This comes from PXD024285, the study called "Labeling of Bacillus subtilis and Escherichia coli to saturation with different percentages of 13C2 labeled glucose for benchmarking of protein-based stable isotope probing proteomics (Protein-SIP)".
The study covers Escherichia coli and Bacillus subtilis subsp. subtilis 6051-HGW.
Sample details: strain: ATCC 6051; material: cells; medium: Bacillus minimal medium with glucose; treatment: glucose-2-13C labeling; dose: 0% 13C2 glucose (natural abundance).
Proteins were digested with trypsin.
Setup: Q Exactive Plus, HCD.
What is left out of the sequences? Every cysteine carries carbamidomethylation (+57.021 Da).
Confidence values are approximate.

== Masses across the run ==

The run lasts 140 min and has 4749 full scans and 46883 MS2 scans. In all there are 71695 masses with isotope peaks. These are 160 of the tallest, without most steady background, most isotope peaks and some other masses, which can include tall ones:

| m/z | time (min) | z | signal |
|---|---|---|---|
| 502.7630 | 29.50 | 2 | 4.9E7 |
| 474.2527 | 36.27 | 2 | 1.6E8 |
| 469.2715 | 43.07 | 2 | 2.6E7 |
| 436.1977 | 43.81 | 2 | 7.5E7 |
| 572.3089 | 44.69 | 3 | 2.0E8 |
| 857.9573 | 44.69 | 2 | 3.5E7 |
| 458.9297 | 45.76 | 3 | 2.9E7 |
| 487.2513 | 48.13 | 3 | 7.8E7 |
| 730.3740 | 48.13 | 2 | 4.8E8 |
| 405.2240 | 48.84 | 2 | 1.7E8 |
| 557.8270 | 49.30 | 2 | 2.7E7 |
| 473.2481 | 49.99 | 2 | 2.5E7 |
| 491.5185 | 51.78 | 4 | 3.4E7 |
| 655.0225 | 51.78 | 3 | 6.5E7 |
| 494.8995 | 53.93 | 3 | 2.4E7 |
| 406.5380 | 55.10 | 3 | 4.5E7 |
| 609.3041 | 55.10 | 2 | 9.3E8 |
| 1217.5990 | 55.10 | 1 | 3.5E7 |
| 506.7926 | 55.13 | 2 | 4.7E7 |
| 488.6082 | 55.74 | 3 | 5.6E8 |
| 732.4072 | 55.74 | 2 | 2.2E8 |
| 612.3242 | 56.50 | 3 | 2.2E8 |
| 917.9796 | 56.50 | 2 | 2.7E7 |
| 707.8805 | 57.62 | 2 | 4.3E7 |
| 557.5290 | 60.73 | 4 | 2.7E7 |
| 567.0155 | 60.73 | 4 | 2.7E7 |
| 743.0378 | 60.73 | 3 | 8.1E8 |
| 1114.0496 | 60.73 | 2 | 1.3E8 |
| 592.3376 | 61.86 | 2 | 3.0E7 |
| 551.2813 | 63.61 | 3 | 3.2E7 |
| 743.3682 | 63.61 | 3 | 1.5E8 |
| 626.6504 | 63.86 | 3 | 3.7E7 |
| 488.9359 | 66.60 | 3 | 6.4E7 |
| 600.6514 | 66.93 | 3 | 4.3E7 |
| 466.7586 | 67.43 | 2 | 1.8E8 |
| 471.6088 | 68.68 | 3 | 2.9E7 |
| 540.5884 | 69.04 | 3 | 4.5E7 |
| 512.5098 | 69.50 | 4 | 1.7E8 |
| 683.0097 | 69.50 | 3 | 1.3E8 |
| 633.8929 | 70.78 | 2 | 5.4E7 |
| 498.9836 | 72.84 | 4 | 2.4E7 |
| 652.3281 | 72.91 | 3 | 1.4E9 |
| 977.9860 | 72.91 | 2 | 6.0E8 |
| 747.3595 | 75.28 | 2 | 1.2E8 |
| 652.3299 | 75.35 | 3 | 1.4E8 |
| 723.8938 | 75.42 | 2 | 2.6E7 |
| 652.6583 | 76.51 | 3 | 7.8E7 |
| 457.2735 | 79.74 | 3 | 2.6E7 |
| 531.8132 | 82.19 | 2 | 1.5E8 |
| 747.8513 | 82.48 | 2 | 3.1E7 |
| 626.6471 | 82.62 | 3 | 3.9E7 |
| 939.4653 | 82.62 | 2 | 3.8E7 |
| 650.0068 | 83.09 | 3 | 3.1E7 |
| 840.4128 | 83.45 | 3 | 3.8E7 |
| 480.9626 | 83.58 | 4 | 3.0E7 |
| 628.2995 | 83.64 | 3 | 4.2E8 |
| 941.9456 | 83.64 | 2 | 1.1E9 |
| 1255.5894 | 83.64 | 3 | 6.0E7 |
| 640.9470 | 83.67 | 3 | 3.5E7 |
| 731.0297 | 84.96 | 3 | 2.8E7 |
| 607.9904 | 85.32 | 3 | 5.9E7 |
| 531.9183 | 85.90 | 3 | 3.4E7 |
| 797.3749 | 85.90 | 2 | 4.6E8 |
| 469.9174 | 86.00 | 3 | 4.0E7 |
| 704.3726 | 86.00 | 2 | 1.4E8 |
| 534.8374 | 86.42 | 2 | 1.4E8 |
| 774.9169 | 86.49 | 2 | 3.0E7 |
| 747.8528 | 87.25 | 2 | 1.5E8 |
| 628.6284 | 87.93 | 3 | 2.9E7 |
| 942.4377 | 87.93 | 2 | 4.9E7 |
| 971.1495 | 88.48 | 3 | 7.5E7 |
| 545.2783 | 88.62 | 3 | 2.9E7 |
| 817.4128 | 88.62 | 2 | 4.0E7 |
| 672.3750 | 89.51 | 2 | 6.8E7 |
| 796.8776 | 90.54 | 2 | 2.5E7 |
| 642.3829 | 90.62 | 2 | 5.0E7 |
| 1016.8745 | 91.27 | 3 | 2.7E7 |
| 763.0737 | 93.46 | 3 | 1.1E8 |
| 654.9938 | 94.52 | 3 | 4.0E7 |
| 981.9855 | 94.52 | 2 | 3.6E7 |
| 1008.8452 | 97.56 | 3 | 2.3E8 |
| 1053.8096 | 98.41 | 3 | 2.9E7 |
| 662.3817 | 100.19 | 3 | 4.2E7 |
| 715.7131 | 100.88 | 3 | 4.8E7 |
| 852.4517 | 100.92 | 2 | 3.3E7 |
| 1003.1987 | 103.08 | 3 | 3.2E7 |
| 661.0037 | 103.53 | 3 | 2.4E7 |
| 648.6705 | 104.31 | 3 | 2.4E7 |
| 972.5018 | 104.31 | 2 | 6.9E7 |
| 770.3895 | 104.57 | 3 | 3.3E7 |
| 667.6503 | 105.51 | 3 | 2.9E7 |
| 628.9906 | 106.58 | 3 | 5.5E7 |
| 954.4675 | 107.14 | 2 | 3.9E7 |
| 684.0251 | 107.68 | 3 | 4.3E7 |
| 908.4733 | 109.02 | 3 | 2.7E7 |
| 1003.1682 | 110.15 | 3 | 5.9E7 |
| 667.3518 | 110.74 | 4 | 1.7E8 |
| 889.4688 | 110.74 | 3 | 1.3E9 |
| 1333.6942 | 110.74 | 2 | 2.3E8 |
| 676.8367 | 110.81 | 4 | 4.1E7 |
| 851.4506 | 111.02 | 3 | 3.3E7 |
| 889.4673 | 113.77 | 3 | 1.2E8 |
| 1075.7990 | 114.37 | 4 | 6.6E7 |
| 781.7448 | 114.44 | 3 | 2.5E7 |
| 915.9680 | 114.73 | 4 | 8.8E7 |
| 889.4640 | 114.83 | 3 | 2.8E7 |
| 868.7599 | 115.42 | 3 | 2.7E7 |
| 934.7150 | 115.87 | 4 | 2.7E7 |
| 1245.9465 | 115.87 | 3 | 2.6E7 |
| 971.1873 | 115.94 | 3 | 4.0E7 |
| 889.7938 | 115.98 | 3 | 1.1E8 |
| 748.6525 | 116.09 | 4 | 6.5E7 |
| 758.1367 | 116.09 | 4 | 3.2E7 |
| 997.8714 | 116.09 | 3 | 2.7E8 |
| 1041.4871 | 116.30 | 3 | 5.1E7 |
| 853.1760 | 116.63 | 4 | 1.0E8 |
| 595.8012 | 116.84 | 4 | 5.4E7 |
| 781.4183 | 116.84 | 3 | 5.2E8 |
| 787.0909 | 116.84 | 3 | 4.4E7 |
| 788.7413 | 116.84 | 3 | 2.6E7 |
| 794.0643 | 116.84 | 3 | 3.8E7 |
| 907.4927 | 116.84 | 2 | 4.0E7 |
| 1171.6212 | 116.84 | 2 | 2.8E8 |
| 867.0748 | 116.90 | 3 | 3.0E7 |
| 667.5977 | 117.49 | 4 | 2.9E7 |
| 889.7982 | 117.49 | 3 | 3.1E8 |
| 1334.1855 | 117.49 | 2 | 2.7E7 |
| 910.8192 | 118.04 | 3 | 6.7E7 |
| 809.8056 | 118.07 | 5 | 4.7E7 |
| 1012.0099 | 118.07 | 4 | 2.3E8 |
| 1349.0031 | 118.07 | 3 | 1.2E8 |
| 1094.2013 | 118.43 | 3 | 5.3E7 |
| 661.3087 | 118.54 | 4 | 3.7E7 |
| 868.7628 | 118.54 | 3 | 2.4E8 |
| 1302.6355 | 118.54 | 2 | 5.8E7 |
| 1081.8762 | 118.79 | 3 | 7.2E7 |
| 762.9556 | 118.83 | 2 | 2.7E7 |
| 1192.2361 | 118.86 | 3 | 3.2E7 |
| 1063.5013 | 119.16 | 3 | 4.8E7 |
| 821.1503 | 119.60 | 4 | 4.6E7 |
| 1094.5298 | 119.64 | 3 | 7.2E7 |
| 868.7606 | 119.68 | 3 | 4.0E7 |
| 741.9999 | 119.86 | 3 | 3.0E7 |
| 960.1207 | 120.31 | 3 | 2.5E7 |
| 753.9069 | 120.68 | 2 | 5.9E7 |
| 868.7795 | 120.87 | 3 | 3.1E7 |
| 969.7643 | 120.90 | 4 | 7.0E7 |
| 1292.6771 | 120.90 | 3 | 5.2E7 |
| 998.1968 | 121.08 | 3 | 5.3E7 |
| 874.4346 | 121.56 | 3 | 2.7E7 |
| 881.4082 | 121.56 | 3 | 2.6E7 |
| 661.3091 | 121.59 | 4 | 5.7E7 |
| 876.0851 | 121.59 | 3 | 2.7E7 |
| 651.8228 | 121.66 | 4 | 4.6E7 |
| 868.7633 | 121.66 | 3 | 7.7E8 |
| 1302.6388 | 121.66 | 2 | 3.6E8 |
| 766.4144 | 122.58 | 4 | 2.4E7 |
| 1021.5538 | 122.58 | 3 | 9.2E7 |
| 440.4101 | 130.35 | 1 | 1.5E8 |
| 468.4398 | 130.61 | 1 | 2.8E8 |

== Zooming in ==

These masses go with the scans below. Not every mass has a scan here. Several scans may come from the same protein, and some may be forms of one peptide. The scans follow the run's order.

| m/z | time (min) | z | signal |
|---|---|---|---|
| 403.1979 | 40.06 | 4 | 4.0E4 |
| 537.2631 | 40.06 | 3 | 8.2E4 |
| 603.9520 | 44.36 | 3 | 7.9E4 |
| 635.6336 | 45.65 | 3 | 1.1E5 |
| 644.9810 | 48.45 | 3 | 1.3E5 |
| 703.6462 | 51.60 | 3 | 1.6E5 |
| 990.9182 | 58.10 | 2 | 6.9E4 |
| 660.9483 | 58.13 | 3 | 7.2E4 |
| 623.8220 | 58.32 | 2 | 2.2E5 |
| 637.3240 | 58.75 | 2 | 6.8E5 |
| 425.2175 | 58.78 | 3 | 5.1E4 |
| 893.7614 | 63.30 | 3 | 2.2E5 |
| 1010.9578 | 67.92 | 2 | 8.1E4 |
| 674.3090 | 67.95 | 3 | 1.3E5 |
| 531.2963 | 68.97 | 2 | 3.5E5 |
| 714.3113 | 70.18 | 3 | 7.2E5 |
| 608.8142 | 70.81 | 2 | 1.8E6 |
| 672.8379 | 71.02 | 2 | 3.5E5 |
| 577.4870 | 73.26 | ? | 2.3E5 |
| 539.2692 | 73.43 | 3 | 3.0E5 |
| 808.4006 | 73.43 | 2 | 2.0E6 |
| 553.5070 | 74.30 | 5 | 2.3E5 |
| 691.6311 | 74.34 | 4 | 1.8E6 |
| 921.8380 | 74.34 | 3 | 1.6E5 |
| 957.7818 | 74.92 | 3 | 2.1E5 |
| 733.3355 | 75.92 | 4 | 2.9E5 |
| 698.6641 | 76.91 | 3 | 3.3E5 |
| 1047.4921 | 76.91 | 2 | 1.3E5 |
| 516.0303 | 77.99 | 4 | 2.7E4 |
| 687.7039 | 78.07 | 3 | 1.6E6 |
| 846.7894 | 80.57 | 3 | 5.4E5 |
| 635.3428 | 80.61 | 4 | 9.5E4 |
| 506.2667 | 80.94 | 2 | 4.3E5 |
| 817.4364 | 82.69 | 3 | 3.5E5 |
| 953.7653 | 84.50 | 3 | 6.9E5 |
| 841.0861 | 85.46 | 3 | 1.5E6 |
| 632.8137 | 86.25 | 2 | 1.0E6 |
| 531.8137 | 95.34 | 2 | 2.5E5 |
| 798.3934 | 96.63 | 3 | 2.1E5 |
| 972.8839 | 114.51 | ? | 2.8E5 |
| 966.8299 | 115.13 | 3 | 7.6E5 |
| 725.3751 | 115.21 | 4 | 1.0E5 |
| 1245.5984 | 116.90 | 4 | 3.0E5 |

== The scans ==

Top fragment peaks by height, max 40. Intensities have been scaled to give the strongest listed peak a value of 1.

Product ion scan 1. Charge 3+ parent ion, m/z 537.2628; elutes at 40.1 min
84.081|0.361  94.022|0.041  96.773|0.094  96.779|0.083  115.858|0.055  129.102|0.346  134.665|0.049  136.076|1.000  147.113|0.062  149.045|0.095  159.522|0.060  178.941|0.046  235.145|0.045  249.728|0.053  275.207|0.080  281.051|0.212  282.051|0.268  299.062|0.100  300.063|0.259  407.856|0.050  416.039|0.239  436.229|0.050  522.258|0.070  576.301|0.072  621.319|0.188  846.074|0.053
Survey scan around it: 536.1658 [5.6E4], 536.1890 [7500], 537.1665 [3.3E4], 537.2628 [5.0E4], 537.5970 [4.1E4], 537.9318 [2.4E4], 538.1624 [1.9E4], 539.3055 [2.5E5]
Peaks accounted for: imm. K-NH3 at 84.081 | y1-H2O+ at 129.102 | imm. Y at 136.076 | y1+ at 147.113 | y2+ at 275.207 | b4+ at 522.258 | y5+ at 576.301 | b5+ at 621.319
Potential peptides:
#1 KETYVYSYDADKK, 0.90

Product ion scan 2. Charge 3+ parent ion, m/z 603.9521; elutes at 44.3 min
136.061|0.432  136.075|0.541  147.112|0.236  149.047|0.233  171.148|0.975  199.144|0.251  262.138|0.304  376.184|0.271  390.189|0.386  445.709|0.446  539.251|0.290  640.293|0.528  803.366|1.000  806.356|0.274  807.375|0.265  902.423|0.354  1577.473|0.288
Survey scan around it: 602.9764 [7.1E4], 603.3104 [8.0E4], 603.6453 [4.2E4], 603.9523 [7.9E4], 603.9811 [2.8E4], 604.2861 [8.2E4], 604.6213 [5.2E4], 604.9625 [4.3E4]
Peaks accounted for: imm. Y at 136.075 | y1+ at 147.112 | a2+ at 171.148 | b2+ at 199.144 | y2+ at 262.138 | y3+ at 376.184 | b9-H2O++ at 445.709 | y4+ at 539.251 | y5+ at 640.293 | y6+ at 803.366 | y14++ at 806.356 | b8+ at 807.375 | y7+ at 902.423
Potential peptides:
#1 VVDGHNNATVYTYNDK, 0.99

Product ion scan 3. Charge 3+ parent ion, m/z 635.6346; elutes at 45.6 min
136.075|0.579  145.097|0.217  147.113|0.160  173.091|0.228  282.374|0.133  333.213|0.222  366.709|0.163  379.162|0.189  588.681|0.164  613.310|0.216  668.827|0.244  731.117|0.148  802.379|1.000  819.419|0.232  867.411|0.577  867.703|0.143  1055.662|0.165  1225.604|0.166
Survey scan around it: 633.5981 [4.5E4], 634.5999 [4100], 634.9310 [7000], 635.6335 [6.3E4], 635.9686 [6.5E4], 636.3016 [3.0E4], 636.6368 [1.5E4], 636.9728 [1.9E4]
Peaks accounted for: imm. Y at 136.075 | a2+ at 145.097 | y1+ at 147.113 | b2+ at 173.091 | y3+ at 333.213 | int(SYQ) at 379.162 | y11++ at 613.310 | y12-NH3++ at 668.827 | y14++ at 802.379 | y8+ at 819.419 | y11+ at 1225.604
Potential peptides:
#1 ATESYQYDKDGNVTSVK, 0.90

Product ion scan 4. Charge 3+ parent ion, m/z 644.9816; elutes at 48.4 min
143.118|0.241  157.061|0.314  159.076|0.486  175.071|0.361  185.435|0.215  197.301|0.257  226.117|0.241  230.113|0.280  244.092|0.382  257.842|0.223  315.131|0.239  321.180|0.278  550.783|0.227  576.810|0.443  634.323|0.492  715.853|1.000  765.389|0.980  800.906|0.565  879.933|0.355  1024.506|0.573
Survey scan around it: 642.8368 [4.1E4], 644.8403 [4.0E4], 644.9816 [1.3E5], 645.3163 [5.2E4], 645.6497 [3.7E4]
Peaks accounted for: b2-H2O+ at 157.061 | int(SA) at 159.076 | b2+ at 175.071 | int(SAA) at 230.113 | b3-H2O+ at 244.092 | b4-H2O+ at 315.131 | y3+ at 321.180 | y10++ at 576.810 | y11++ at 634.323 | y12++ at 715.853 | y13++ at 765.389 | y14++ at 800.906 | y16++ at 879.933 | y9+ at 1024.506
Potential peptides:
#1 SSSAAVYDKYGNQIQSSK, 0.90

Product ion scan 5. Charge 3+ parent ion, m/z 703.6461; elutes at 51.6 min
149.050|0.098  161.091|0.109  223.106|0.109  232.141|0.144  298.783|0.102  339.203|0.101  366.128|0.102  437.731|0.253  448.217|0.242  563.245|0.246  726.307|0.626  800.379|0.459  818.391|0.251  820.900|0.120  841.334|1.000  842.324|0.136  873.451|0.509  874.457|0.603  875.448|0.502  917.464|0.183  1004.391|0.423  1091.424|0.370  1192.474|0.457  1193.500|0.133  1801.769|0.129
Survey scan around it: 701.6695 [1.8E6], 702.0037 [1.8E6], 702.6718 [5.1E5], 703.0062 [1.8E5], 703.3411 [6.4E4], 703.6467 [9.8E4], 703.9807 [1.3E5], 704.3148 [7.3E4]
Peaks accounted for: y2+ at 232.141 | int(SYD) at 366.128 | y4+ at 448.217 | y5+ at 563.245 | y6+ at 726.307 | b8-H2O+ at 800.379 | b8+ at 818.391 | y7+ at 841.334 | b9+ at 917.464 | y8+ at 1004.391 | y9+ at 1091.424 | y10+ at 1192.474
Potential peptides:
#1 KVTDTDGTVTSYDYDSEGR, 0.99

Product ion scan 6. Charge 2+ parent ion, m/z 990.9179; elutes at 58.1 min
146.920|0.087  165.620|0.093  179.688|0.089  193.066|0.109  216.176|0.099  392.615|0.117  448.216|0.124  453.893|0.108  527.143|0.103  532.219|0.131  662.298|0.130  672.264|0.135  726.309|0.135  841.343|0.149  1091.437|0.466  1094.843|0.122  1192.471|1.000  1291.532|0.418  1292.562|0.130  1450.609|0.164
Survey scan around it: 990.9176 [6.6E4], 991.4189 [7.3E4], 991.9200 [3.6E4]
Compared with scan 5, the neutral mass is about 128.10 Da lighter. The peaks in common include that scan's y4+, y6+, y7+, y9+ and y10+.
Peaks accounted for: y4+ at 448.216 | b5+ at 532.219 | y6+ at 726.309 | y7+ at 841.343 | y9+ at 1091.437 | y10+ at 1192.471 | y11+ at 1291.532
Potential peptides:
#1 VTDTDGTVTSYDYDSEGR, 0.90

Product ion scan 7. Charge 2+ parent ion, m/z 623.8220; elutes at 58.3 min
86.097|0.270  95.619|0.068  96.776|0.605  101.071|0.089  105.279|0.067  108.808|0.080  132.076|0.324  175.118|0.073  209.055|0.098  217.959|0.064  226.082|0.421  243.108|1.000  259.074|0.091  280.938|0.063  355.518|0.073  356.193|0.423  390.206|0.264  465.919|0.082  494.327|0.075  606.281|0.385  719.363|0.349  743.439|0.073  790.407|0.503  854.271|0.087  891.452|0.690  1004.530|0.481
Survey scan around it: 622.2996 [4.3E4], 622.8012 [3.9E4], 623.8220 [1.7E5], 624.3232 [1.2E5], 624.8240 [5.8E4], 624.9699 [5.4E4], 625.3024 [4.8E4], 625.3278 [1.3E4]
Peaks accounted for: imm. L/I at 86.097 | imm. Q at 101.071 | y1+ at 175.118 | b2-NH3+ at 226.082 | b2+ at 243.108 | b3+ at 356.193 | y4+ at 390.206 | y6+ at 606.281 | y7+ at 719.363 | y8+ at 790.407 | y9+ at 891.452 | y10+ at 1004.530
Potential peptides:
#1 NQLTAITDASGR, 0.99

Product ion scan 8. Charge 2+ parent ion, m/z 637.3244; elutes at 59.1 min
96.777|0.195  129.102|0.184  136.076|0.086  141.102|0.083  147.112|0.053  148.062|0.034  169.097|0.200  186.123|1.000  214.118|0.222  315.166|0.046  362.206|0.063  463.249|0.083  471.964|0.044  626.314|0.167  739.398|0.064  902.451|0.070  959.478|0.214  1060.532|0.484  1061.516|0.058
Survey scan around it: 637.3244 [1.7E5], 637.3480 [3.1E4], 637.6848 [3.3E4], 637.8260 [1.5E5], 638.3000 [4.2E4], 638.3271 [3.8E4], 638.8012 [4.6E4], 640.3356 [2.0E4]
Peaks accounted for: y1-H2O+ at 129.102 | imm. Y at 136.076 | y1+ at 147.112 | a2+ at 186.123 | b2+ at 214.118 | b3+ at 315.166 | y3+ at 362.206 | y4+ at 463.249 | y5+ at 626.314 | y6+ at 739.398 | y7+ at 902.451 | y8+ at 959.478 | y9+ at 1060.532
Potential peptides:
#1 NVTGYLYTNTK, 0.99

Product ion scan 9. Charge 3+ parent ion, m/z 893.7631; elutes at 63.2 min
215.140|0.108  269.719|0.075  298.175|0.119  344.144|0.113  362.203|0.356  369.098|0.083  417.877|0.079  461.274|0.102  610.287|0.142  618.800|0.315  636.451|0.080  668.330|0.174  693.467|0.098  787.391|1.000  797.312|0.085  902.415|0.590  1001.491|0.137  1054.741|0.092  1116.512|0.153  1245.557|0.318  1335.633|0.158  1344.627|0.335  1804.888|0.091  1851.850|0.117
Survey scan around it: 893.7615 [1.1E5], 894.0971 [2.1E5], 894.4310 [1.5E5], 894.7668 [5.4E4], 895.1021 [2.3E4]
Peaks accounted for: b2+ at 215.140 | b3-H2O+ at 298.175 | int(VED) at 344.144 | y4+ at 362.203 | y5+ at 461.274 | b11-NH3++ at 610.287 | b11++ at 618.800 | b12++ at 668.330 | y8+ at 787.391 | y9+ at 902.415 | y10+ at 1001.491 | y11+ at 1116.512 | y12+ at 1245.557 | b12+ at 1335.633 | y13+ at 1344.627
Potential peptides:
#1 ITTNTKYEGNNVVEDVDPNDVGTGK, 0.90

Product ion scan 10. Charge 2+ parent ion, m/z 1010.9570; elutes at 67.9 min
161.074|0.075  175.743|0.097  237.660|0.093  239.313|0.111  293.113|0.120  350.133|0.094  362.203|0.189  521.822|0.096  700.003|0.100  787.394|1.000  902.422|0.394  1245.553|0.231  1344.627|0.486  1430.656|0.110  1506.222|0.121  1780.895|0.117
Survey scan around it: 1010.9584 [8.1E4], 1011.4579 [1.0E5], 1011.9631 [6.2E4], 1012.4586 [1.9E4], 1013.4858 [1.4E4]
Relative to scan 9, the neutral mass is about 658.37 Da lighter. The peaks in common include that scan's y4+, y8+, y9+, y12+ and y13+.
Peaks accounted for: b2+ at 293.113 | b3+ at 350.133 | y4+ at 362.203 | y8+ at 787.394 | y9+ at 902.422 | y12+ at 1245.553 | y13+ at 1344.627
Potential peptides:
#1 YEGNNVVEDVDPNDVGTGK, 0.90

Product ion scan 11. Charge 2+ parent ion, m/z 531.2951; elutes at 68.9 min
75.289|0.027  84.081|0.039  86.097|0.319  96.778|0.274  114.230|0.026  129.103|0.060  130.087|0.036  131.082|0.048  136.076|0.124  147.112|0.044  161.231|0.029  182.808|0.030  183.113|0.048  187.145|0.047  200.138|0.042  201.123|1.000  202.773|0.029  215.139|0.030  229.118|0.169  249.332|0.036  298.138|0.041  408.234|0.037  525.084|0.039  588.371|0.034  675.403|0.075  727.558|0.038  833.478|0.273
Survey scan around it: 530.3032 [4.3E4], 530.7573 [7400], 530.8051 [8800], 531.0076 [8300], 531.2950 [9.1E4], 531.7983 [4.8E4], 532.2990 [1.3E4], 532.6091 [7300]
Peaks accounted for: imm. K-NH3 at 84.081 | imm. L/I at 86.097 | y1-H2O+ at 129.103 | y1-NH3+ at 130.087 | y1+ at 147.112 | a2+ at 201.123 | b2+ at 229.118 | b3-H2O+ at 298.138 | y8-H2O++ at 408.234 | y5+ at 588.371 | y6+ at 675.403 | y8+ at 833.478
Potential peptides:
#1 DLSASTNILK, 0.90

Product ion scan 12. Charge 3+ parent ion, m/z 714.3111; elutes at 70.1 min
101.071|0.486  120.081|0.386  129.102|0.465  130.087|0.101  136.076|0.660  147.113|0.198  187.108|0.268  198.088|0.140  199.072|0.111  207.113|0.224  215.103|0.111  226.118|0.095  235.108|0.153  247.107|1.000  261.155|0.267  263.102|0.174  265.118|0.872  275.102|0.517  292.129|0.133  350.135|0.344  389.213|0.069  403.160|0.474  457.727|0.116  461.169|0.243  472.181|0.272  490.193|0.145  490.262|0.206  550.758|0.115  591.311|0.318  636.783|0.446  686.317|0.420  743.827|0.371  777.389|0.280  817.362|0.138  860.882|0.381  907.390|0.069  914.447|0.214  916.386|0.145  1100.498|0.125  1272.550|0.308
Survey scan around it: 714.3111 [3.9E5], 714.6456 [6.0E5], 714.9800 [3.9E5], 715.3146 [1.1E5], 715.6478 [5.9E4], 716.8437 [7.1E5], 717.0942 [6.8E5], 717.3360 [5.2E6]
Peaks accounted for: imm. Q at 101.071 | imm. F at 120.081 | y1-H2O+ at 129.102 | y1-NH3+ at 130.087 | imm. Y at 136.076 | y1+ at 147.113 | int(DV-CO) at 187.108 | int(SF-CO) at 207.113 | int(DV) at 215.103 | int(SF) at 235.108 | y2+ at 261.155 | int(FD) at 263.102 | a2+ at 265.118 | b2-H2O+ at 275.102 | int(YQ) at 292.129 | int(SFD) at 350.135 | y3+ at 389.213 | b3-H2O+ at 403.160 | y7++ at 457.727 | b4-H2O+ at 490.193 | y4+ at 490.262 | y9++ at 550.758 | y5+ at 591.311 | y11++ at 636.783 | y12++ at 686.317 | y13++ at 743.827 | y6+ at 777.389 | y14++ at 817.362 | y15++ at 860.882 | y7+ at 914.447 | y16-NH3++ at 916.386 | y9+ at 1100.498 | y11+ at 1272.550
Potential peptides:
#1 EYQSFDVGDADHWTTQNK, 0.99

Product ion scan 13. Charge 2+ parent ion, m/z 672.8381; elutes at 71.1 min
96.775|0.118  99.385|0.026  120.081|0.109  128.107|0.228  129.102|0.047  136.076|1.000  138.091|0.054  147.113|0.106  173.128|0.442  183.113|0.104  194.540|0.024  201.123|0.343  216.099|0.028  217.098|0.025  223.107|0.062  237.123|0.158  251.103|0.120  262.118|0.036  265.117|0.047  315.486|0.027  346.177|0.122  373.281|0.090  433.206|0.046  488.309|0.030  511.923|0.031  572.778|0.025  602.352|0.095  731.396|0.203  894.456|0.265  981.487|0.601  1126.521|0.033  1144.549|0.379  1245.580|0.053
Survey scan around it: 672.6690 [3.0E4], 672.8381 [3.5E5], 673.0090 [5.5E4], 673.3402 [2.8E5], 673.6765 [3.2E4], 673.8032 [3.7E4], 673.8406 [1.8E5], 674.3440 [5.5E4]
Peaks accounted for: y1-H2O+ at 129.102 | imm. Y at 136.076 | y1+ at 147.113 | a2+ at 173.128 | b2-H2O+ at 183.113 | b2+ at 201.123 | int(YS-CO) at 223.107 | int(TY-CO) at 237.123 | int(YS) at 251.103 | int(TY) at 265.117 | b3-H2O+ at 346.177 | y3+ at 373.281 | b4-H2O+ at 433.206 | y4+ at 488.309 | y9++ at 572.778 | y5+ at 602.352 | y6+ at 731.396 | y7+ at 894.456 | y8+ at 981.487 | y9+ at 1144.549
Potential peptides:
#1 VTYSYENDLLK, 0.99

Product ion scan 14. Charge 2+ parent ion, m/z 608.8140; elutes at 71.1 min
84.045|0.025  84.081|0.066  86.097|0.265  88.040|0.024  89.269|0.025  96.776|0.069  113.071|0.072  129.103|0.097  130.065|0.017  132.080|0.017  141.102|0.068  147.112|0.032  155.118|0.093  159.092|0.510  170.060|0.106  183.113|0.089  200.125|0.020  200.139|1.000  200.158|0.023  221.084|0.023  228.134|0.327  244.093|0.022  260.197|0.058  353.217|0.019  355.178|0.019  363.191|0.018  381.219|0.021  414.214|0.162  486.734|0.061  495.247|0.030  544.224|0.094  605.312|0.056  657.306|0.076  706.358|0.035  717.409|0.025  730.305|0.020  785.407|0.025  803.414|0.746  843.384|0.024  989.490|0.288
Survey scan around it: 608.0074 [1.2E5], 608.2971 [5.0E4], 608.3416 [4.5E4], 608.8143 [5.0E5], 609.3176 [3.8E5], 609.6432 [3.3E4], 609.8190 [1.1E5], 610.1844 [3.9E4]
Peaks accounted for: imm. E-H2O at 84.045 | imm. K-NH3 at 84.081 | imm. L/I at 86.097 | y1-H2O+ at 129.103 | y1+ at 147.112 | imm. W at 159.092 | a2+ at 200.139 | b2+ at 228.134 | y2+ at 260.197 | b3+ at 414.214 | y8-NH3++ at 486.734 | y8++ at 495.247 | int(PTSEE) at 544.224 | y5+ at 605.312 | int(PTSEEI) at 657.306 | y6+ at 706.358 | y7-H2O+ at 785.407 | y7+ at 803.414 | y8+ at 989.490
Potential peptides:
#1 NIWPTSEEIK, 0.99

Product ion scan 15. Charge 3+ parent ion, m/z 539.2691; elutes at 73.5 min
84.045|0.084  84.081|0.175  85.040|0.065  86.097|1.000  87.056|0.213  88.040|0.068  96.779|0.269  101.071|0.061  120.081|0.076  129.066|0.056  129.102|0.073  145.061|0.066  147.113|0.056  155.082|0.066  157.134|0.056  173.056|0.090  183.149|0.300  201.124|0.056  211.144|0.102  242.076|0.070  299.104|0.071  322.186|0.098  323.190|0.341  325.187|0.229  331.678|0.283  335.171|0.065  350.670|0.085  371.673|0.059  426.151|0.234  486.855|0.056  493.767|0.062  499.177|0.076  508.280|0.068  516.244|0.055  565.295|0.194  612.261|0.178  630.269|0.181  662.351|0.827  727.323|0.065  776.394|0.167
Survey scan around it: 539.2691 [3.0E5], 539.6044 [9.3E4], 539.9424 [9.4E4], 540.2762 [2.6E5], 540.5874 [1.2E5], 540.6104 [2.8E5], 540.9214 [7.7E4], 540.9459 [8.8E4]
Peaks accounted for: imm. E-H2O at 84.045 | imm. K-NH3 at 84.081 | imm. L/I at 86.097 | imm. N at 87.056 | a1+ at 88.040 | int(GA-CO) at 101.071 | int(GA) at 129.066 | y1-H2O+ at 129.102 | a2+ at 145.061 | y1+ at 147.113 | int(PG) at 155.082 | b2+ at 173.056 | int(LP-CO) at 183.149 | int(LP) at 211.144 | b3-H2O+ at 242.076 | b4-H2O+ at 299.104 | int(PIN) at 325.187 | y6++ at 331.678 | y9++ at 493.767 | b6-H2O+ at 499.177 | y4+ at 508.280 | int(PGPTY) at 516.244 | y5+ at 565.295 | b7-H2O+ at 612.261 | b7+ at 630.269 | y6+ at 662.351 | b8+ at 727.323 | y7+ at 776.394
Potential peptides:
#1 DGSGAELPINPGPTYK, 0.99

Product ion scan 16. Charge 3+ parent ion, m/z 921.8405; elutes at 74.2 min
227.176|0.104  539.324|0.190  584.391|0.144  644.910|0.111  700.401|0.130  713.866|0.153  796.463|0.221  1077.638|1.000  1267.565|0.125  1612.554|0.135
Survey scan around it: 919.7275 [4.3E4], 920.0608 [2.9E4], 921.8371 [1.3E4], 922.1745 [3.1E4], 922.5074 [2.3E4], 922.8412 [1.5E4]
Peaks accounted for: b2+ at 227.176 | y10++ at 539.324 | y5+ at 584.391 | y14-H2O++ at 700.401 | b14-NH3++ at 713.866 | y7+ at 796.463 | y10+ at 1077.638
Potential peptides:
#1 IIAYNKDGEAIASPAATPALPDIARPK, 0.60

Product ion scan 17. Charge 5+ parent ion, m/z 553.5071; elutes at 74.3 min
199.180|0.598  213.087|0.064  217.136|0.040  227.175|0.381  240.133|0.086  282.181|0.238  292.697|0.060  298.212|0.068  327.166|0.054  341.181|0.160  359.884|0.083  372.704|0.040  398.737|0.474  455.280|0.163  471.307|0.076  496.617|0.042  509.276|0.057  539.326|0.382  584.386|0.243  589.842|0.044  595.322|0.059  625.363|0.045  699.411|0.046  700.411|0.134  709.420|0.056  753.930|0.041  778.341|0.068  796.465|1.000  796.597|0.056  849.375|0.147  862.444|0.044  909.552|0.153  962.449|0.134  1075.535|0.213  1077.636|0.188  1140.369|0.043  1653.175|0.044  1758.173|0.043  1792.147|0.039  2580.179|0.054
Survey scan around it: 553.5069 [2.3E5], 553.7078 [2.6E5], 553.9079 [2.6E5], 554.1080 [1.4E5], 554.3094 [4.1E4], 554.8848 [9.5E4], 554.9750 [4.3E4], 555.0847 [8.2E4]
Peaks accounted for: a2+ at 199.180 | int(PD) at 213.087 | b2+ at 227.175 | int(PAA) at 240.133 | int(PAL) at 282.181 | y5++ at 292.697 | b3+ at 298.212 | int(ASPA) at 327.166 | int(PAAT) at 341.181 | y10+++ at 359.884 | y7++ at 398.737 | y8++ at 455.280 | y4+ at 471.307 | y10++ at 539.326 | y5+ at 584.386 | y11++ at 589.842 | y12++ at 625.363 | y6+ at 699.411 | y14-H2O++ at 700.411 | y14++ at 709.420 | y7+ at 796.465 | y8+ at 909.552 | b10+ at 1075.535 | y10+ at 1077.636
Potential peptides:
#1 IIAYNKDGEAIASPAATPALPDIARPK, 0.90

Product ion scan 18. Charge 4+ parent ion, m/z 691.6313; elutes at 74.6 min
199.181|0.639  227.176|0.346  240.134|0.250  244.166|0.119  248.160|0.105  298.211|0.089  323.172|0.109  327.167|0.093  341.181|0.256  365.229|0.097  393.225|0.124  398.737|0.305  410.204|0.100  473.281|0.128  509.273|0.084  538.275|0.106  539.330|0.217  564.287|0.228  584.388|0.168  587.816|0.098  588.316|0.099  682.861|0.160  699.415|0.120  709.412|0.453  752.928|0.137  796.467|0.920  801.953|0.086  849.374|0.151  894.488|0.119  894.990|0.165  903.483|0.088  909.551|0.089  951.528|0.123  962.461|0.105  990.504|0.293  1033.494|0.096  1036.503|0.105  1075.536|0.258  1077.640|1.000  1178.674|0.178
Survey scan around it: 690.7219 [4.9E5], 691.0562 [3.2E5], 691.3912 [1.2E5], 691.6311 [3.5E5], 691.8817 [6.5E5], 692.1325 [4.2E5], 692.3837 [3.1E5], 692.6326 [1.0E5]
The same neutral mass as scan 17, at another charge and at about the same time. The peaks in common include that scan's y5+, y6+, y7+, y7++, y8+, y10+, y10++ and y14++.
Peaks accounted for: a2+ at 199.181 | b2+ at 227.176 | int(PAA) at 240.134 | y2+ at 244.166 | b3+ at 298.211 | int(ASPA) at 327.167 | int(PAAT) at 341.181 | y7++ at 398.737 | y14+++ at 473.281 | int(PAATPA) at 509.273 | b10++ at 538.275 | y10++ at 539.330 | y5+ at 584.388 | y6+ at 699.415 | y14++ at 709.412 | y15++ at 752.928 | y7+ at 796.467 | y8+ at 909.551 | b10+ at 1075.536 | y10+ at 1077.640
Potential peptides:
#1 IIAYNKDGEAIASPAATPALPDIARPK, 0.90

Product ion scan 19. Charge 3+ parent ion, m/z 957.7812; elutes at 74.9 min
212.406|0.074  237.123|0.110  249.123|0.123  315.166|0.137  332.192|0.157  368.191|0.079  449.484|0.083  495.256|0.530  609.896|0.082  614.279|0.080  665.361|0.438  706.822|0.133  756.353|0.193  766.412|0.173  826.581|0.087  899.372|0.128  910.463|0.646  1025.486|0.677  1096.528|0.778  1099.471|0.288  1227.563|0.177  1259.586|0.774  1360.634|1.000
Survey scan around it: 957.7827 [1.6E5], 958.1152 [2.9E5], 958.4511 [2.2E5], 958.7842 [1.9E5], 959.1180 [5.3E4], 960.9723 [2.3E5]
Peaks accounted for: b2+ at 249.123 | y3-NH3+ at 315.166 | y3+ at 332.192 | y4+ at 495.256 | b10++ at 614.279 | y6+ at 665.361 | b12++ at 706.822 | b13++ at 756.353 | y7+ at 766.412 | b7+ at 899.372 | y9+ at 910.463 | y10+ at 1025.486 | y11+ at 1096.528 | b10+ at 1227.563 | y12+ at 1259.586 | y13+ at 1360.634
Potential peptides:
#1 FTDEKDYSLQANVTYADGSTGIYNAK, 0.99

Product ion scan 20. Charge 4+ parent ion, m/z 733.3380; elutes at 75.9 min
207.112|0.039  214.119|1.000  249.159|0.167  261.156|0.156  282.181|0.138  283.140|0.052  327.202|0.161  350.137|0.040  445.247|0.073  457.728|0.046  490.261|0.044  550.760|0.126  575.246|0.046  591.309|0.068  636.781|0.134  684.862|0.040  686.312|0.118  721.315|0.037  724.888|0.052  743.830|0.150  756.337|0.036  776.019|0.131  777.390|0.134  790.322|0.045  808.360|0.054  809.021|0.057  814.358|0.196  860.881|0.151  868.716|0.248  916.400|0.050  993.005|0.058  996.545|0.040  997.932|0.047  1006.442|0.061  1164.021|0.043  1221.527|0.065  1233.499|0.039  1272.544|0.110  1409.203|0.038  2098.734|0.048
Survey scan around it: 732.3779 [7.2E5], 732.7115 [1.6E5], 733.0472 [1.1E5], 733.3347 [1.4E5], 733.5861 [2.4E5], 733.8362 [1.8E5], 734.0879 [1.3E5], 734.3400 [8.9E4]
Against scan 12, the neutral mass is about 789.41 Da heavier. Recurring here: scan 12's y5+, y6+, y7++, y9++, y11++, y12++, y13++ and y15++.
Peaks accounted for: b2+ at 214.119 | y2+ at 261.156 | b3+ at 327.202 | int(SFD) at 350.137 | y7++ at 457.728 | b4+ at 490.261 | y9++ at 550.760 | y5+ at 591.309 | y11++ at 636.781 | y12++ at 686.312 | y13++ at 743.830 | y20+++ at 776.019 | y6+ at 777.390 | y14-H2O++ at 808.360 | b21+++ at 814.358 | y15++ at 860.881 | y22+++ at 868.716 | y16-NH3++ at 916.400 | y17-NH3++ at 997.932 | y17++ at 1006.442
Potential peptides:
#1 VNIYN(deam)GKEYQSFDVGDADHWTTQNK, 0.70
#2 VNIYNGKEYQSFDVGDADHWTTQNK selected as M+1, 0.15
The extra dalton could be deamidation or an isotope peak.

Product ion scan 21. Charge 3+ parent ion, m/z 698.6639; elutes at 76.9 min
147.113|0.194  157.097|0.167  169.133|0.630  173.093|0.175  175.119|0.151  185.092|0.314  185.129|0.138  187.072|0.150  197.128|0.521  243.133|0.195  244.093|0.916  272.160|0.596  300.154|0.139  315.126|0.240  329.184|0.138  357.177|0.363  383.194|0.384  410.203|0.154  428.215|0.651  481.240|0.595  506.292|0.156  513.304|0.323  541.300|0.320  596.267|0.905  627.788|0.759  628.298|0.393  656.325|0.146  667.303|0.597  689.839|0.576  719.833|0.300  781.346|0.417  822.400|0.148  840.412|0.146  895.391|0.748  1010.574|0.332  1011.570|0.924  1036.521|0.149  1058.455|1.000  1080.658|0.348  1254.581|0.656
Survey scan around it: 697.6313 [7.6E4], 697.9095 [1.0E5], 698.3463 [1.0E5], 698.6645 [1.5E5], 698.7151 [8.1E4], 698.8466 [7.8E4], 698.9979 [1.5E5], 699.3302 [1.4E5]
Peaks accounted for: y1+ at 147.113 | int(PS-CO) at 157.097 | int(PV-CO) at 169.133 | int(PS) at 185.092 | int(LA) at 185.129 | int(GE) at 187.072 | int(PV) at 197.128 | int(EL) at 243.133 | b3+ at 244.093 | int(GEL) at 300.154 | a4+ at 329.184 | b4+ at 357.177 | b5-H2O+ at 410.203 | b5+ at 428.215 | y4+ at 481.240 | a6+ at 513.304 | b6+ at 541.300 | y5+ at 596.267 | y11++ at 627.788 | b7+ at 656.325 | y6+ at 667.303 | y13++ at 719.833 | y7+ at 781.346 | b9-H2O+ at 822.400 | b9+ at 840.412 | y8+ at 895.391 | b11+ at 1036.521 | y9+ at 1058.455 | y11+ at 1254.581
Potential peptides:
#1 GGELALDPSPVYNNAN(deam)GNYK, 0.99

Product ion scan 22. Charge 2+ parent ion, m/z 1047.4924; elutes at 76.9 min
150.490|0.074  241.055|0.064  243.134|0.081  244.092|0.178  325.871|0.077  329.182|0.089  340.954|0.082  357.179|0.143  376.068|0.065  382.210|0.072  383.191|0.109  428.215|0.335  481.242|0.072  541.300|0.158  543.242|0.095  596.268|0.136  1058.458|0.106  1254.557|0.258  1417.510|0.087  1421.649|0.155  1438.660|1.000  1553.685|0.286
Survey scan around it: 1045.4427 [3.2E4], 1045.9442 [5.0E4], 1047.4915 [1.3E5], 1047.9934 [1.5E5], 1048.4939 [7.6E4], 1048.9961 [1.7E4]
The same neutral mass as scan 21, in a different charge state and at about the same time. The peaks in common include scan 21's b3+, b4+, b5+, b6+, y4+, y5+ and y9+.
Peaks accounted for: int(EL) at 243.134 | b3+ at 244.092 | a4+ at 329.182 | b4+ at 357.179 | b5+ at 428.215 | y4+ at 481.242 | b6+ at 541.300 | y5+ at 596.268 | y9+ at 1058.458 | y13-NH3+ at 1421.649 | y13+ at 1438.660 | y14+ at 1553.685
Potential peptides:
#1 GGELALDPSPVYNNAN(deam)GNYK, 0.85

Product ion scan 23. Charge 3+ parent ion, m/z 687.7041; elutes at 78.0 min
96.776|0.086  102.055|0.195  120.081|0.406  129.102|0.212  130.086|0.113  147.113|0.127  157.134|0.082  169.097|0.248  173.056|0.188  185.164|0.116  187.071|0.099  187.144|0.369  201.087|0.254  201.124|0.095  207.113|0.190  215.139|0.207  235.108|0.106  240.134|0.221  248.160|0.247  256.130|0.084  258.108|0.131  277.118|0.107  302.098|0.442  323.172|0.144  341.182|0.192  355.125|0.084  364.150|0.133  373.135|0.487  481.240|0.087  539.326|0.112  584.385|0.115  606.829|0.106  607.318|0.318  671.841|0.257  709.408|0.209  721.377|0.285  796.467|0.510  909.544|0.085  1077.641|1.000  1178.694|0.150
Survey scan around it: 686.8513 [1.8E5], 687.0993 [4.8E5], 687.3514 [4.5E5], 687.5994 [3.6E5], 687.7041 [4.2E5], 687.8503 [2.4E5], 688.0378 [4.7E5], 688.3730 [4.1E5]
Compared with scan 18, the neutral mass is about 702.41 Da lighter. The peaks in common include that scan's y5+, y7+, y8+, y10+, y10++ and y14++. Moved by the same mass: scan 18's b10+ to 373.135 (b4+ here).
Peaks accounted for: imm. E at 102.055 | y1-H2O+ at 129.102 | y1-NH3+ at 130.086 | y1+ at 147.113 | int(PA) at 169.097 | b2+ at 173.056 | int(GE) at 187.071 | int(EA) at 201.087 | int(PAA) at 240.134 | int(ASP) at 256.130 | int(GEA) at 258.108 | b3+ at 302.098 | int(PAAT) at 341.182 | b4-H2O+ at 355.125 | b4+ at 373.135 | y10++ at 539.326 | y5+ at 584.385 | y14++ at 709.408 | y7+ at 796.467 | y8+ at 909.544 | y10+ at 1077.641 | y11+ at 1178.694
Potential peptides:
#1 DGEAIASPAATPALPDIARPK, 0.99

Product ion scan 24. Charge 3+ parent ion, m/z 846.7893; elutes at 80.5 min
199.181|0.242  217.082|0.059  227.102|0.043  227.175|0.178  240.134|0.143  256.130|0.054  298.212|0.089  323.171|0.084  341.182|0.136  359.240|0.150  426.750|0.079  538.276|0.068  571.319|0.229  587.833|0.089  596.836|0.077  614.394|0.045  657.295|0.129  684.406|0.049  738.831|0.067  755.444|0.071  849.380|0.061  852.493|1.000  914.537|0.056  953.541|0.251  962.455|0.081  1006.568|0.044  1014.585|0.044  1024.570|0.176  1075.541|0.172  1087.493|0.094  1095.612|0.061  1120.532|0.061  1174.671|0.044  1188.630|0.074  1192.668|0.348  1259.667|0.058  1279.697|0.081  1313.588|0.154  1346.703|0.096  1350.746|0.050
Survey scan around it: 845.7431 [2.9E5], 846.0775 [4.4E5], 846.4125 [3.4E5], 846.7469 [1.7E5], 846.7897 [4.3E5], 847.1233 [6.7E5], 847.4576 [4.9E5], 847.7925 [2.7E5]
Relative to scan 18, this peptide measures about 225.15 Da lighter. The peaks in common include scan 18's b2+, b3+, b10+ and b10++. Shifted by that mass, divided by the ion's charge: that scan's y5+ to 359.240 (y3+ here), y7+ to 571.319 (y5+ here), y8+ to 684.406 (y6+ here), y10+ to 852.493 (y8+ here), y10++ to 426.750 (y8++ here).
Peaks accounted for: a2+ at 199.181 | b2+ at 227.175 | int(PAA) at 240.134 | int(ASP) at 256.130 | b3+ at 298.212 | int(PAAT) at 341.182 | y3+ at 359.240 | y8++ at 426.750 | b10++ at 538.276 | y5+ at 571.319 | y12-H2O++ at 587.833 | y12++ at 596.836 | y6+ at 684.406 | y7+ at 755.444 | y8+ at 852.493 | y9+ at 953.541 | y10-H2O+ at 1006.568 | y10+ at 1024.570 | b10+ at 1075.541 | y11+ at 1095.612 | y12-H2O+ at 1174.671 | b11+ at 1188.630 | y12+ at 1192.668 | b12+ at 1259.667 | y13+ at 1279.697 | b13+ at 1346.703 | y14+ at 1350.746
Potential peptides:
#1 IIAYNKDGEAIASPAATPALPDIAR, 0.99

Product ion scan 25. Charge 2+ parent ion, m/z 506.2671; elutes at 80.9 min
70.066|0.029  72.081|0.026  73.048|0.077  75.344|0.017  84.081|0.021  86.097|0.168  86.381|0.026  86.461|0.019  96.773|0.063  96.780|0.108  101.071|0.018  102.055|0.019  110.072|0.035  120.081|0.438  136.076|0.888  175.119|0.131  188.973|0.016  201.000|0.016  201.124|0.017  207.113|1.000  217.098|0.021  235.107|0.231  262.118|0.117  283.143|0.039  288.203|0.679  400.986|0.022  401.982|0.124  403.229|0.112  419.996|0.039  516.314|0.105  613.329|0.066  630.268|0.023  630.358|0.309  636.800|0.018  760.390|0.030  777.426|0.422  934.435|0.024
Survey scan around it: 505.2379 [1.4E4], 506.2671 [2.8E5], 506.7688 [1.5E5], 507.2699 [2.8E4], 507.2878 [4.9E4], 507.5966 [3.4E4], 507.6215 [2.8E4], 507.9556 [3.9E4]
Peaks accounted for: imm. L/I at 86.097 | imm. F at 120.081 | imm. Y at 136.076 | y1+ at 175.119 | a2+ at 207.113 | b2-H2O+ at 217.098 | b2+ at 235.107 | int(FN) at 262.118 | y2+ at 288.203 | y3+ at 403.229 | y4+ at 516.314 | y5-NH3+ at 613.329 | y5+ at 630.358 | y6+ at 777.426
Potential peptides:
#1 AYFNIDLR, 0.99

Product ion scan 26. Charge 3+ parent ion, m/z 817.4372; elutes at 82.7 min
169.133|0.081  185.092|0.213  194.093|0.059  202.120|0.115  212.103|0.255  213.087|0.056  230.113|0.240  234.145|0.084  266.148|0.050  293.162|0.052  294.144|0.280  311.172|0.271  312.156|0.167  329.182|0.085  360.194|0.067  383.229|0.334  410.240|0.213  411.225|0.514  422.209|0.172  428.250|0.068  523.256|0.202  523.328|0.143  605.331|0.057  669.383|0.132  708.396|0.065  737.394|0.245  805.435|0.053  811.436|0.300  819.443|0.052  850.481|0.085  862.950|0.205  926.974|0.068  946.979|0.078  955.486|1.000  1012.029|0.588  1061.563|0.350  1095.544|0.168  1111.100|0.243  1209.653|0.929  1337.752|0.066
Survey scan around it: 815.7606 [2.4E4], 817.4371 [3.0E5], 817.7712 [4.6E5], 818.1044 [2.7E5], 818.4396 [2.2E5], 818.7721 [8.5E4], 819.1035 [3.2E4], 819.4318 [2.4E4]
Peaks accounted for: a2+ at 202.120 | b2-H2O+ at 212.103 | b2-NH3+ at 213.087 | b2+ at 230.113 | y2+ at 234.145 | b3-H2O+ at 311.172 | b3-NH3+ at 312.156 | b3+ at 329.182 | y7-H2O++ at 360.194 | b4-H2O+ at 410.240 | b4-NH3+ at 411.225 | y4+ at 422.209 | b4+ at 428.250 | y5+ at 523.256 | b5-H2O+ at 523.328 | y11++ at 605.331 | y12++ at 669.383 | b7-H2O+ at 708.396 | y7+ at 737.394 | precursor-H2O+++ at 811.436 | y8+ at 850.481 | y16++ at 862.950 | y17++ at 926.974 | y18-NH3++ at 946.979 | y18++ at 955.486 | y19++ at 1012.029 | y20++ at 1061.563 | b11-H2O+ at 1095.544 | y21++ at 1111.100 | y11+ at 1209.653 | y12+ at 1337.752
Potential peptides:
#1 QTVVLGQSANDKPVYLTLTGMSK, 0.99

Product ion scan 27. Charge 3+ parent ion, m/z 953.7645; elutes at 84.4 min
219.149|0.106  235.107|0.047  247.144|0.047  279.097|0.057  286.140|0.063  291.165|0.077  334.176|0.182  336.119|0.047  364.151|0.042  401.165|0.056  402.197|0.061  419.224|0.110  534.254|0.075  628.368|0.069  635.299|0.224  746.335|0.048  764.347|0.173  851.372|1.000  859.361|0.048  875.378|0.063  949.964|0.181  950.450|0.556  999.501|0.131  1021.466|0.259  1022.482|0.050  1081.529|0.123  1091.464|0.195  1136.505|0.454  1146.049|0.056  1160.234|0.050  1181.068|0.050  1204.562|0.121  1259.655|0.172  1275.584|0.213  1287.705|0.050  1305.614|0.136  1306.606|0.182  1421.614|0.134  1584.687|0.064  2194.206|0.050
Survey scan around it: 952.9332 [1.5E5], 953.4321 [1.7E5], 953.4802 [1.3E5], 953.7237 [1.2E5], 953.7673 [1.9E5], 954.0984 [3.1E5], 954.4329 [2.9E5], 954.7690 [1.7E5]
Peaks accounted for: int(AY) at 235.107 | int(YD) at 279.097 | int(DGL) at 286.140 | y3+ at 291.165 | int(YDG) at 336.119 | int(DGLD) at 401.165 | y4-NH3+ at 402.197 | y4+ at 419.224 | y5+ at 534.254 | y6+ at 635.299 | y7-H2O+ at 746.335 | y7+ at 764.347 | y8+ at 851.372 | b8+ at 875.378 | y9+ at 950.450 | y10+ at 1021.466 | b10+ at 1091.464 | y11+ at 1136.505 | b11+ at 1204.562 | b12+ at 1275.584 | y13+ at 1306.606 | y14+ at 1421.614 | y15+ at 1584.687
Potential peptides:
#1 MKDTEGNVTDIAYDGLDAVSETDQSGK, 0.99

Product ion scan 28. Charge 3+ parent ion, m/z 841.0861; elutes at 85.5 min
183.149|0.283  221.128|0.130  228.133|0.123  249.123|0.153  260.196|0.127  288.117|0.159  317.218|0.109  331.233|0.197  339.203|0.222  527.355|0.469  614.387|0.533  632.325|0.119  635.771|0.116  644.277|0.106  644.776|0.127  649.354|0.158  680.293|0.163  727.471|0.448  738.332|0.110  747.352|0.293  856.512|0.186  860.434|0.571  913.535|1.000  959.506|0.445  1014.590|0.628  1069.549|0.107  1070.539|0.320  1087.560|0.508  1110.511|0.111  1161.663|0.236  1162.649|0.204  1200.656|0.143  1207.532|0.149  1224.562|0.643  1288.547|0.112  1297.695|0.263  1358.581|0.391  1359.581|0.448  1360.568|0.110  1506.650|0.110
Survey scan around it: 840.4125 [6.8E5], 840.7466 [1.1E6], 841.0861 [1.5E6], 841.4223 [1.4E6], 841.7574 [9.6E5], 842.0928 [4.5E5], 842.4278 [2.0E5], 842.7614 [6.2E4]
Peaks accounted for: y2+ at 260.196 | y3+ at 317.218 | b3-NH3+ at 339.203 | y6+ at 632.325 | y12++ at 649.354 | y7+ at 747.352 | y8+ at 860.434 | y9+ at 959.506 | y10-H2O+ at 1069.549 | y10-NH3+ at 1070.539 | y10+ at 1087.560 | b10+ at 1110.511 | y11+ at 1200.656 | b11-NH3+ at 1207.532 | b11+ at 1224.562 | y12+ at 1297.695
Potential peptides:
#1 KVQYGYNEAGNPIQVIDDAEGLK, 0.90
Likely co-fragmented peptide: VGAQNMHFEESGAFTGEISPVALK, 3+, precursor 840.41. Ions: b3+ at 228.133 | y3+ at 331.233 | y5+ at 527.355 | y6+ at 614.387 | y7+ at 727.471 | b7+ at 738.332 | y8+ at 856.512 | y9+ at 913.535 | b13+ at 1358.581

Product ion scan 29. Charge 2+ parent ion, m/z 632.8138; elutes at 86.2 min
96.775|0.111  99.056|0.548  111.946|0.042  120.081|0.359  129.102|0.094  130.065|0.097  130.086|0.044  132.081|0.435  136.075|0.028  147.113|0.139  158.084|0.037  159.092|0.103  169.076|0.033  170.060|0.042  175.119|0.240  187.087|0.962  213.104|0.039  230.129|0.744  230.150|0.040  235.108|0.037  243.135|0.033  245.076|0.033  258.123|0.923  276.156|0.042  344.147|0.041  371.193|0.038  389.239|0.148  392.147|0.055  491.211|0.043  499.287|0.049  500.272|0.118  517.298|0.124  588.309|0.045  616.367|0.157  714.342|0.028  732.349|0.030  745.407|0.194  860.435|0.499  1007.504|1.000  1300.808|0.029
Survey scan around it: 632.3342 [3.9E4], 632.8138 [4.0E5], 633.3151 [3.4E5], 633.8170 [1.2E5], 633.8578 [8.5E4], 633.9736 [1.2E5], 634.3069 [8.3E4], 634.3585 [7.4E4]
Peaks accounted for: imm. F at 120.081 | y1-H2O+ at 129.102 | y1-NH3+ at 130.086 | y1+ at 147.113 | imm. W at 159.092 | a2+ at 230.129 | int(LE) at 243.135 | int(DE) at 245.076 | b2+ at 258.123 | y2+ at 276.156 | int(DEV) at 344.147 | int(QLE) at 371.193 | y3+ at 389.239 | int(FDE) at 392.147 | int(FDEV) at 491.211 | y4-H2O+ at 499.287 | y4-NH3+ at 500.272 | y4+ at 517.298 | y5+ at 616.367 | y6+ at 745.407 | y7+ at 860.435 | y8+ at 1007.504
Potential peptides:
#1 AWFDEVQLEK, 0.99

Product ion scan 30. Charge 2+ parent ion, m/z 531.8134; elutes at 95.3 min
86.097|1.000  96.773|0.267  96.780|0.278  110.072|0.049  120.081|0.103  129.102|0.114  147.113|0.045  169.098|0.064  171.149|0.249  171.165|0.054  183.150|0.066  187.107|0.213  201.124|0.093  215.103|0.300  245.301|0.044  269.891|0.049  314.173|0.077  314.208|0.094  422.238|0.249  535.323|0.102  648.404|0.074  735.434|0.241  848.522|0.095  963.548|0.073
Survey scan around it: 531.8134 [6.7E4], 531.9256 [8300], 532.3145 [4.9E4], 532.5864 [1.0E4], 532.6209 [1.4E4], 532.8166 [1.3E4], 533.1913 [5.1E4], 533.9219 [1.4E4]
Peaks accounted for: imm. L/I at 86.097 | imm. F at 120.081 | y1-H2O+ at 129.102 | y1+ at 147.113 | a2+ at 187.107 | int(IS) at 201.124 | b2+ at 215.103 | int(ISI) at 314.208 | y3+ at 422.238 | y4+ at 535.323 | y5+ at 648.404 | y6+ at 735.434 | y7+ at 848.522 | y8+ at 963.548
Potential peptides:
#1 VDISILFQK, 0.99

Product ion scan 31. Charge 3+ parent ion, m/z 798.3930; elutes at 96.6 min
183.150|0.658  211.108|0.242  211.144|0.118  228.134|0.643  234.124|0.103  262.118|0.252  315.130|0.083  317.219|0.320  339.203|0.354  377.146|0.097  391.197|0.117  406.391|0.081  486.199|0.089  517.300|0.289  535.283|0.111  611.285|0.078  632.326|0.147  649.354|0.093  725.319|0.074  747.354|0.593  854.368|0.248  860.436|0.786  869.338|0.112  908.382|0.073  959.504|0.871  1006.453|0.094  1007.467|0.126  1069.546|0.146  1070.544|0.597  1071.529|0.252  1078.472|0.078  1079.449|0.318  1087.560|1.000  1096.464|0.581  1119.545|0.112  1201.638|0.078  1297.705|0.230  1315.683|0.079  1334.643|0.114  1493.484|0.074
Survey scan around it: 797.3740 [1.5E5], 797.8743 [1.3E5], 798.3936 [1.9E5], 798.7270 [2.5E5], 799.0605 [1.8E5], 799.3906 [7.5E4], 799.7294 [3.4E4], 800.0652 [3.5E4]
Against scan 28, this peptide measures about 128.08 Da lighter. The peaks in common include that scan's y3+, y6+, y7+, y8+, y9+, y10+, y12+ and y12++. Shifted by that mass: that scan's b11+ to 1096.464 (b10+ here).
Peaks accounted for: int(PI-CO) at 183.150 | b2-NH3+ at 211.108 | int(PI) at 211.144 | b2+ at 228.134 | int(NEA) at 315.130 | y3+ at 317.219 | int(PIQ) at 339.203 | b3+ at 391.197 | y5+ at 517.300 | y10-H2O++ at 535.283 | b5+ at 611.285 | y6+ at 632.326 | y12++ at 649.354 | b6+ at 725.319 | y7+ at 747.354 | b7+ at 854.368 | y8+ at 860.436 | b8-NH3+ at 908.382 | y9+ at 959.504 | y10-H2O+ at 1069.546 | y10-NH3+ at 1070.544 | b10-H2O+ at 1078.472 | b10-NH3+ at 1079.449 | y10+ at 1087.560 | b10+ at 1096.464 | y12+ at 1297.705
Potential peptides:
#1 VQYGYNEAGNPIQVIDDAEGLK, 0.99

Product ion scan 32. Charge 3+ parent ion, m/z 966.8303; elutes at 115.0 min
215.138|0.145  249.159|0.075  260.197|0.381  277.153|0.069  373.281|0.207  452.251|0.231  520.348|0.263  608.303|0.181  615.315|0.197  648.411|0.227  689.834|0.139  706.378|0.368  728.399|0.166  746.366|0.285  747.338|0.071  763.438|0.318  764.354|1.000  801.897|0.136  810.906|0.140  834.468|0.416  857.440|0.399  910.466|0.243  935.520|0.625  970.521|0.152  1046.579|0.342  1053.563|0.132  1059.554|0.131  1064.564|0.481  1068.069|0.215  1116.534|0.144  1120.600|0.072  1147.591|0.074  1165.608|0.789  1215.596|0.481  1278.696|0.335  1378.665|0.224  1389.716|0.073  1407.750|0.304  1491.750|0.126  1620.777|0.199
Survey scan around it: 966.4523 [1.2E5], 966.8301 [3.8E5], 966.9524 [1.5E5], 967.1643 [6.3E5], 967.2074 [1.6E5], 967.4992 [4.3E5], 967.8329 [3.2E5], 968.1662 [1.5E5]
Peaks accounted for: int(LT) at 215.138 | int(YL-CO) at 249.159 | y2+ at 260.197 | int(YL) at 277.153 | y3+ at 373.281 | int(PPTGV) at 452.251 | y4+ at 520.348 | b12++ at 608.303 | int(PPTGVY) at 615.315 | y5+ at 648.411 | b13++ at 689.834 | b14++ at 746.366 | b7-NH3+ at 747.338 | y6+ at 763.438 | b7+ at 764.354 | b15-H2O++ at 801.897 | b15++ at 810.906 | y7+ at 834.468 | y8+ at 935.520 | y19-NH3++ at 1059.554 | y9+ at 1064.564 | y19++ at 1068.069 | b11+ at 1116.534 | y10-H2O+ at 1147.591 | y10+ at 1165.608 | b12+ at 1215.596 | y11+ at 1278.696 | b13+ at 1378.665 | y12-H2O+ at 1389.716 | y12+ at 1407.750 | b14+ at 1491.750 | b15+ at 1620.777
Potential peptides:
#1 KADGTYQPPTGVYLELTETADQFILK, 0.99

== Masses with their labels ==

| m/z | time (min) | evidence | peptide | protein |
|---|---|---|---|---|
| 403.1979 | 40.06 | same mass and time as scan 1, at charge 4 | KETYVYSYDADKK | wapA |
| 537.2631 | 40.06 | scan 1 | KETYVYSYDADKK | wapA |
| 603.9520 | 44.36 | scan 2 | VVDGHNNATVYTYNDK | wapA |
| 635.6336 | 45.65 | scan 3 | ATESYQYDKDGNVTSVK | wapA |
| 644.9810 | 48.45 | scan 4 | SSSAAVYDKYGNQIQSSK | wapA |
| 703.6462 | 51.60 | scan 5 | KVTDTDGTVTSYDYDSEGR | wapA |
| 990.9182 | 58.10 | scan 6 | VTDTDGTVTSYDYDSEGR | wapA |
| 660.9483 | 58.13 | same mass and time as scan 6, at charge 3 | VTDTDGTVTSYDYDSEGR | wapA |
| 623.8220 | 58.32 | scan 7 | NQLTAITDASGR | wapA |
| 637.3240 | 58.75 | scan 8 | NVTGYLYTNTK | wapA |
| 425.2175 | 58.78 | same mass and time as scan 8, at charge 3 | NVTGYLYTNTK | wapA |
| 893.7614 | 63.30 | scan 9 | ITTNTKYEGNNVVEDVDPNDVGTGK | wapA |
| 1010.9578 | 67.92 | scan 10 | YEGNNVVEDVDPNDVGTGK | wapA |
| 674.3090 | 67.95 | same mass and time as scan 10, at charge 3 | YEGNNVVEDVDPNDVGTGK | wapA |
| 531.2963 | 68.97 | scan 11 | DLSASTNILK | wapA |
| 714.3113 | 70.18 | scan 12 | EYQSFDVGDADHWTTQNK | wapA |
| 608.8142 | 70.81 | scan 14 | NIWPTSEEIK | wapA |
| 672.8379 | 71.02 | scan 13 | VTYSYENDLLK | wapA |
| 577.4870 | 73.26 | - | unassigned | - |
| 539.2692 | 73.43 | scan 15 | DGSGAELPINPGPTYK | wapA |
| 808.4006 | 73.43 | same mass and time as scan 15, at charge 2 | DGSGAELPINPGPTYK | wapA |
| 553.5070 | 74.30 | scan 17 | IIAYNKDGEAIASPAATPALPDIARPK | wapA |
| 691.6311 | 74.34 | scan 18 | IIAYNKDGEAIASPAATPALPDIARPK | wapA |
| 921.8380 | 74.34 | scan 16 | IIAYNKDGEAIASPAATPALPDIARPK (uncertain) | wapA, if the peptide is right |
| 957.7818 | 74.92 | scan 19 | FTDEKDYSLQANVTYADGSTGIYNAK | wapA |
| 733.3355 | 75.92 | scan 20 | VNIYN(deam)GKEYQSFDVGDADHWTTQNK (uncertain) | wapA |
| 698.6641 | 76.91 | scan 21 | GGELALDPSPVYNNAN(deam)GNYK | wapA |
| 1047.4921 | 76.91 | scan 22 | GGELALDPSPVYNNAN(deam)GNYK | wapA |
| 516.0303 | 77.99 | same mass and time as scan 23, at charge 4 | DGEAIASPAATPALPDIARPK | wapA |
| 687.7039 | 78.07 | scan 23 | DGEAIASPAATPALPDIARPK | wapA |
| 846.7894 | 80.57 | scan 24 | IIAYNKDGEAIASPAATPALPDIAR | wapA |
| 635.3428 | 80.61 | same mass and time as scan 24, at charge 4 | IIAYNKDGEAIASPAATPALPDIAR | wapA |
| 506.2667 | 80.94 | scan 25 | AYFNIDLR | wapA |
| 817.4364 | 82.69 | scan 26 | QTVVLGQSANDKPVYLTLTGMSK | wapA |
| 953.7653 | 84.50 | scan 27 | MKDTEGNVTDIAYDGLDAVSETDQSGK | wapA |
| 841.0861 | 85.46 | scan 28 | KVQYGYNEAGNPIQVIDDAEGLK | wapA |
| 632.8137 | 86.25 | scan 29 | AWFDEVQLEK | wapA |
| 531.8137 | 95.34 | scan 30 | VDISILFQK | wapA |
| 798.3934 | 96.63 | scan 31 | VQYGYNEAGNPIQVIDDAEGLK | wapA |
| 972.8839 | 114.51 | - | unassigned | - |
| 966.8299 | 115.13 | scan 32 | KADGTYQPPTGVYLELTETADQFILK | wapA |
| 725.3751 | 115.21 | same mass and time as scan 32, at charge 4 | KADGTYQPPTGVYLELTETADQFILK | wapA |
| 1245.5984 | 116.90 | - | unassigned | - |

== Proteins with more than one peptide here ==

- Scans 1, 2, 3, 4, 5, 6, 7, 8, 9, 10, 11, 12, 13, 14, 15, 17, 18, 19, 20, 21, 22, 23, 24, 25, 26, 27, 28, 29, 30, 31 and 32: 29 peptides of tRNA nuclease WapA (wapA, Q07833). These scans cover residues 698-713, 728-765, 787-821, 833-852, 976-1001, 1020-1047, 1070-1099, 1133-1145, 1156-1220, 1239-1293, 1376-1383, 1439-1448, 1505-1527, 1533-1558 and 1582-1590 of its 2334 residues. Scan 16 may belong here too.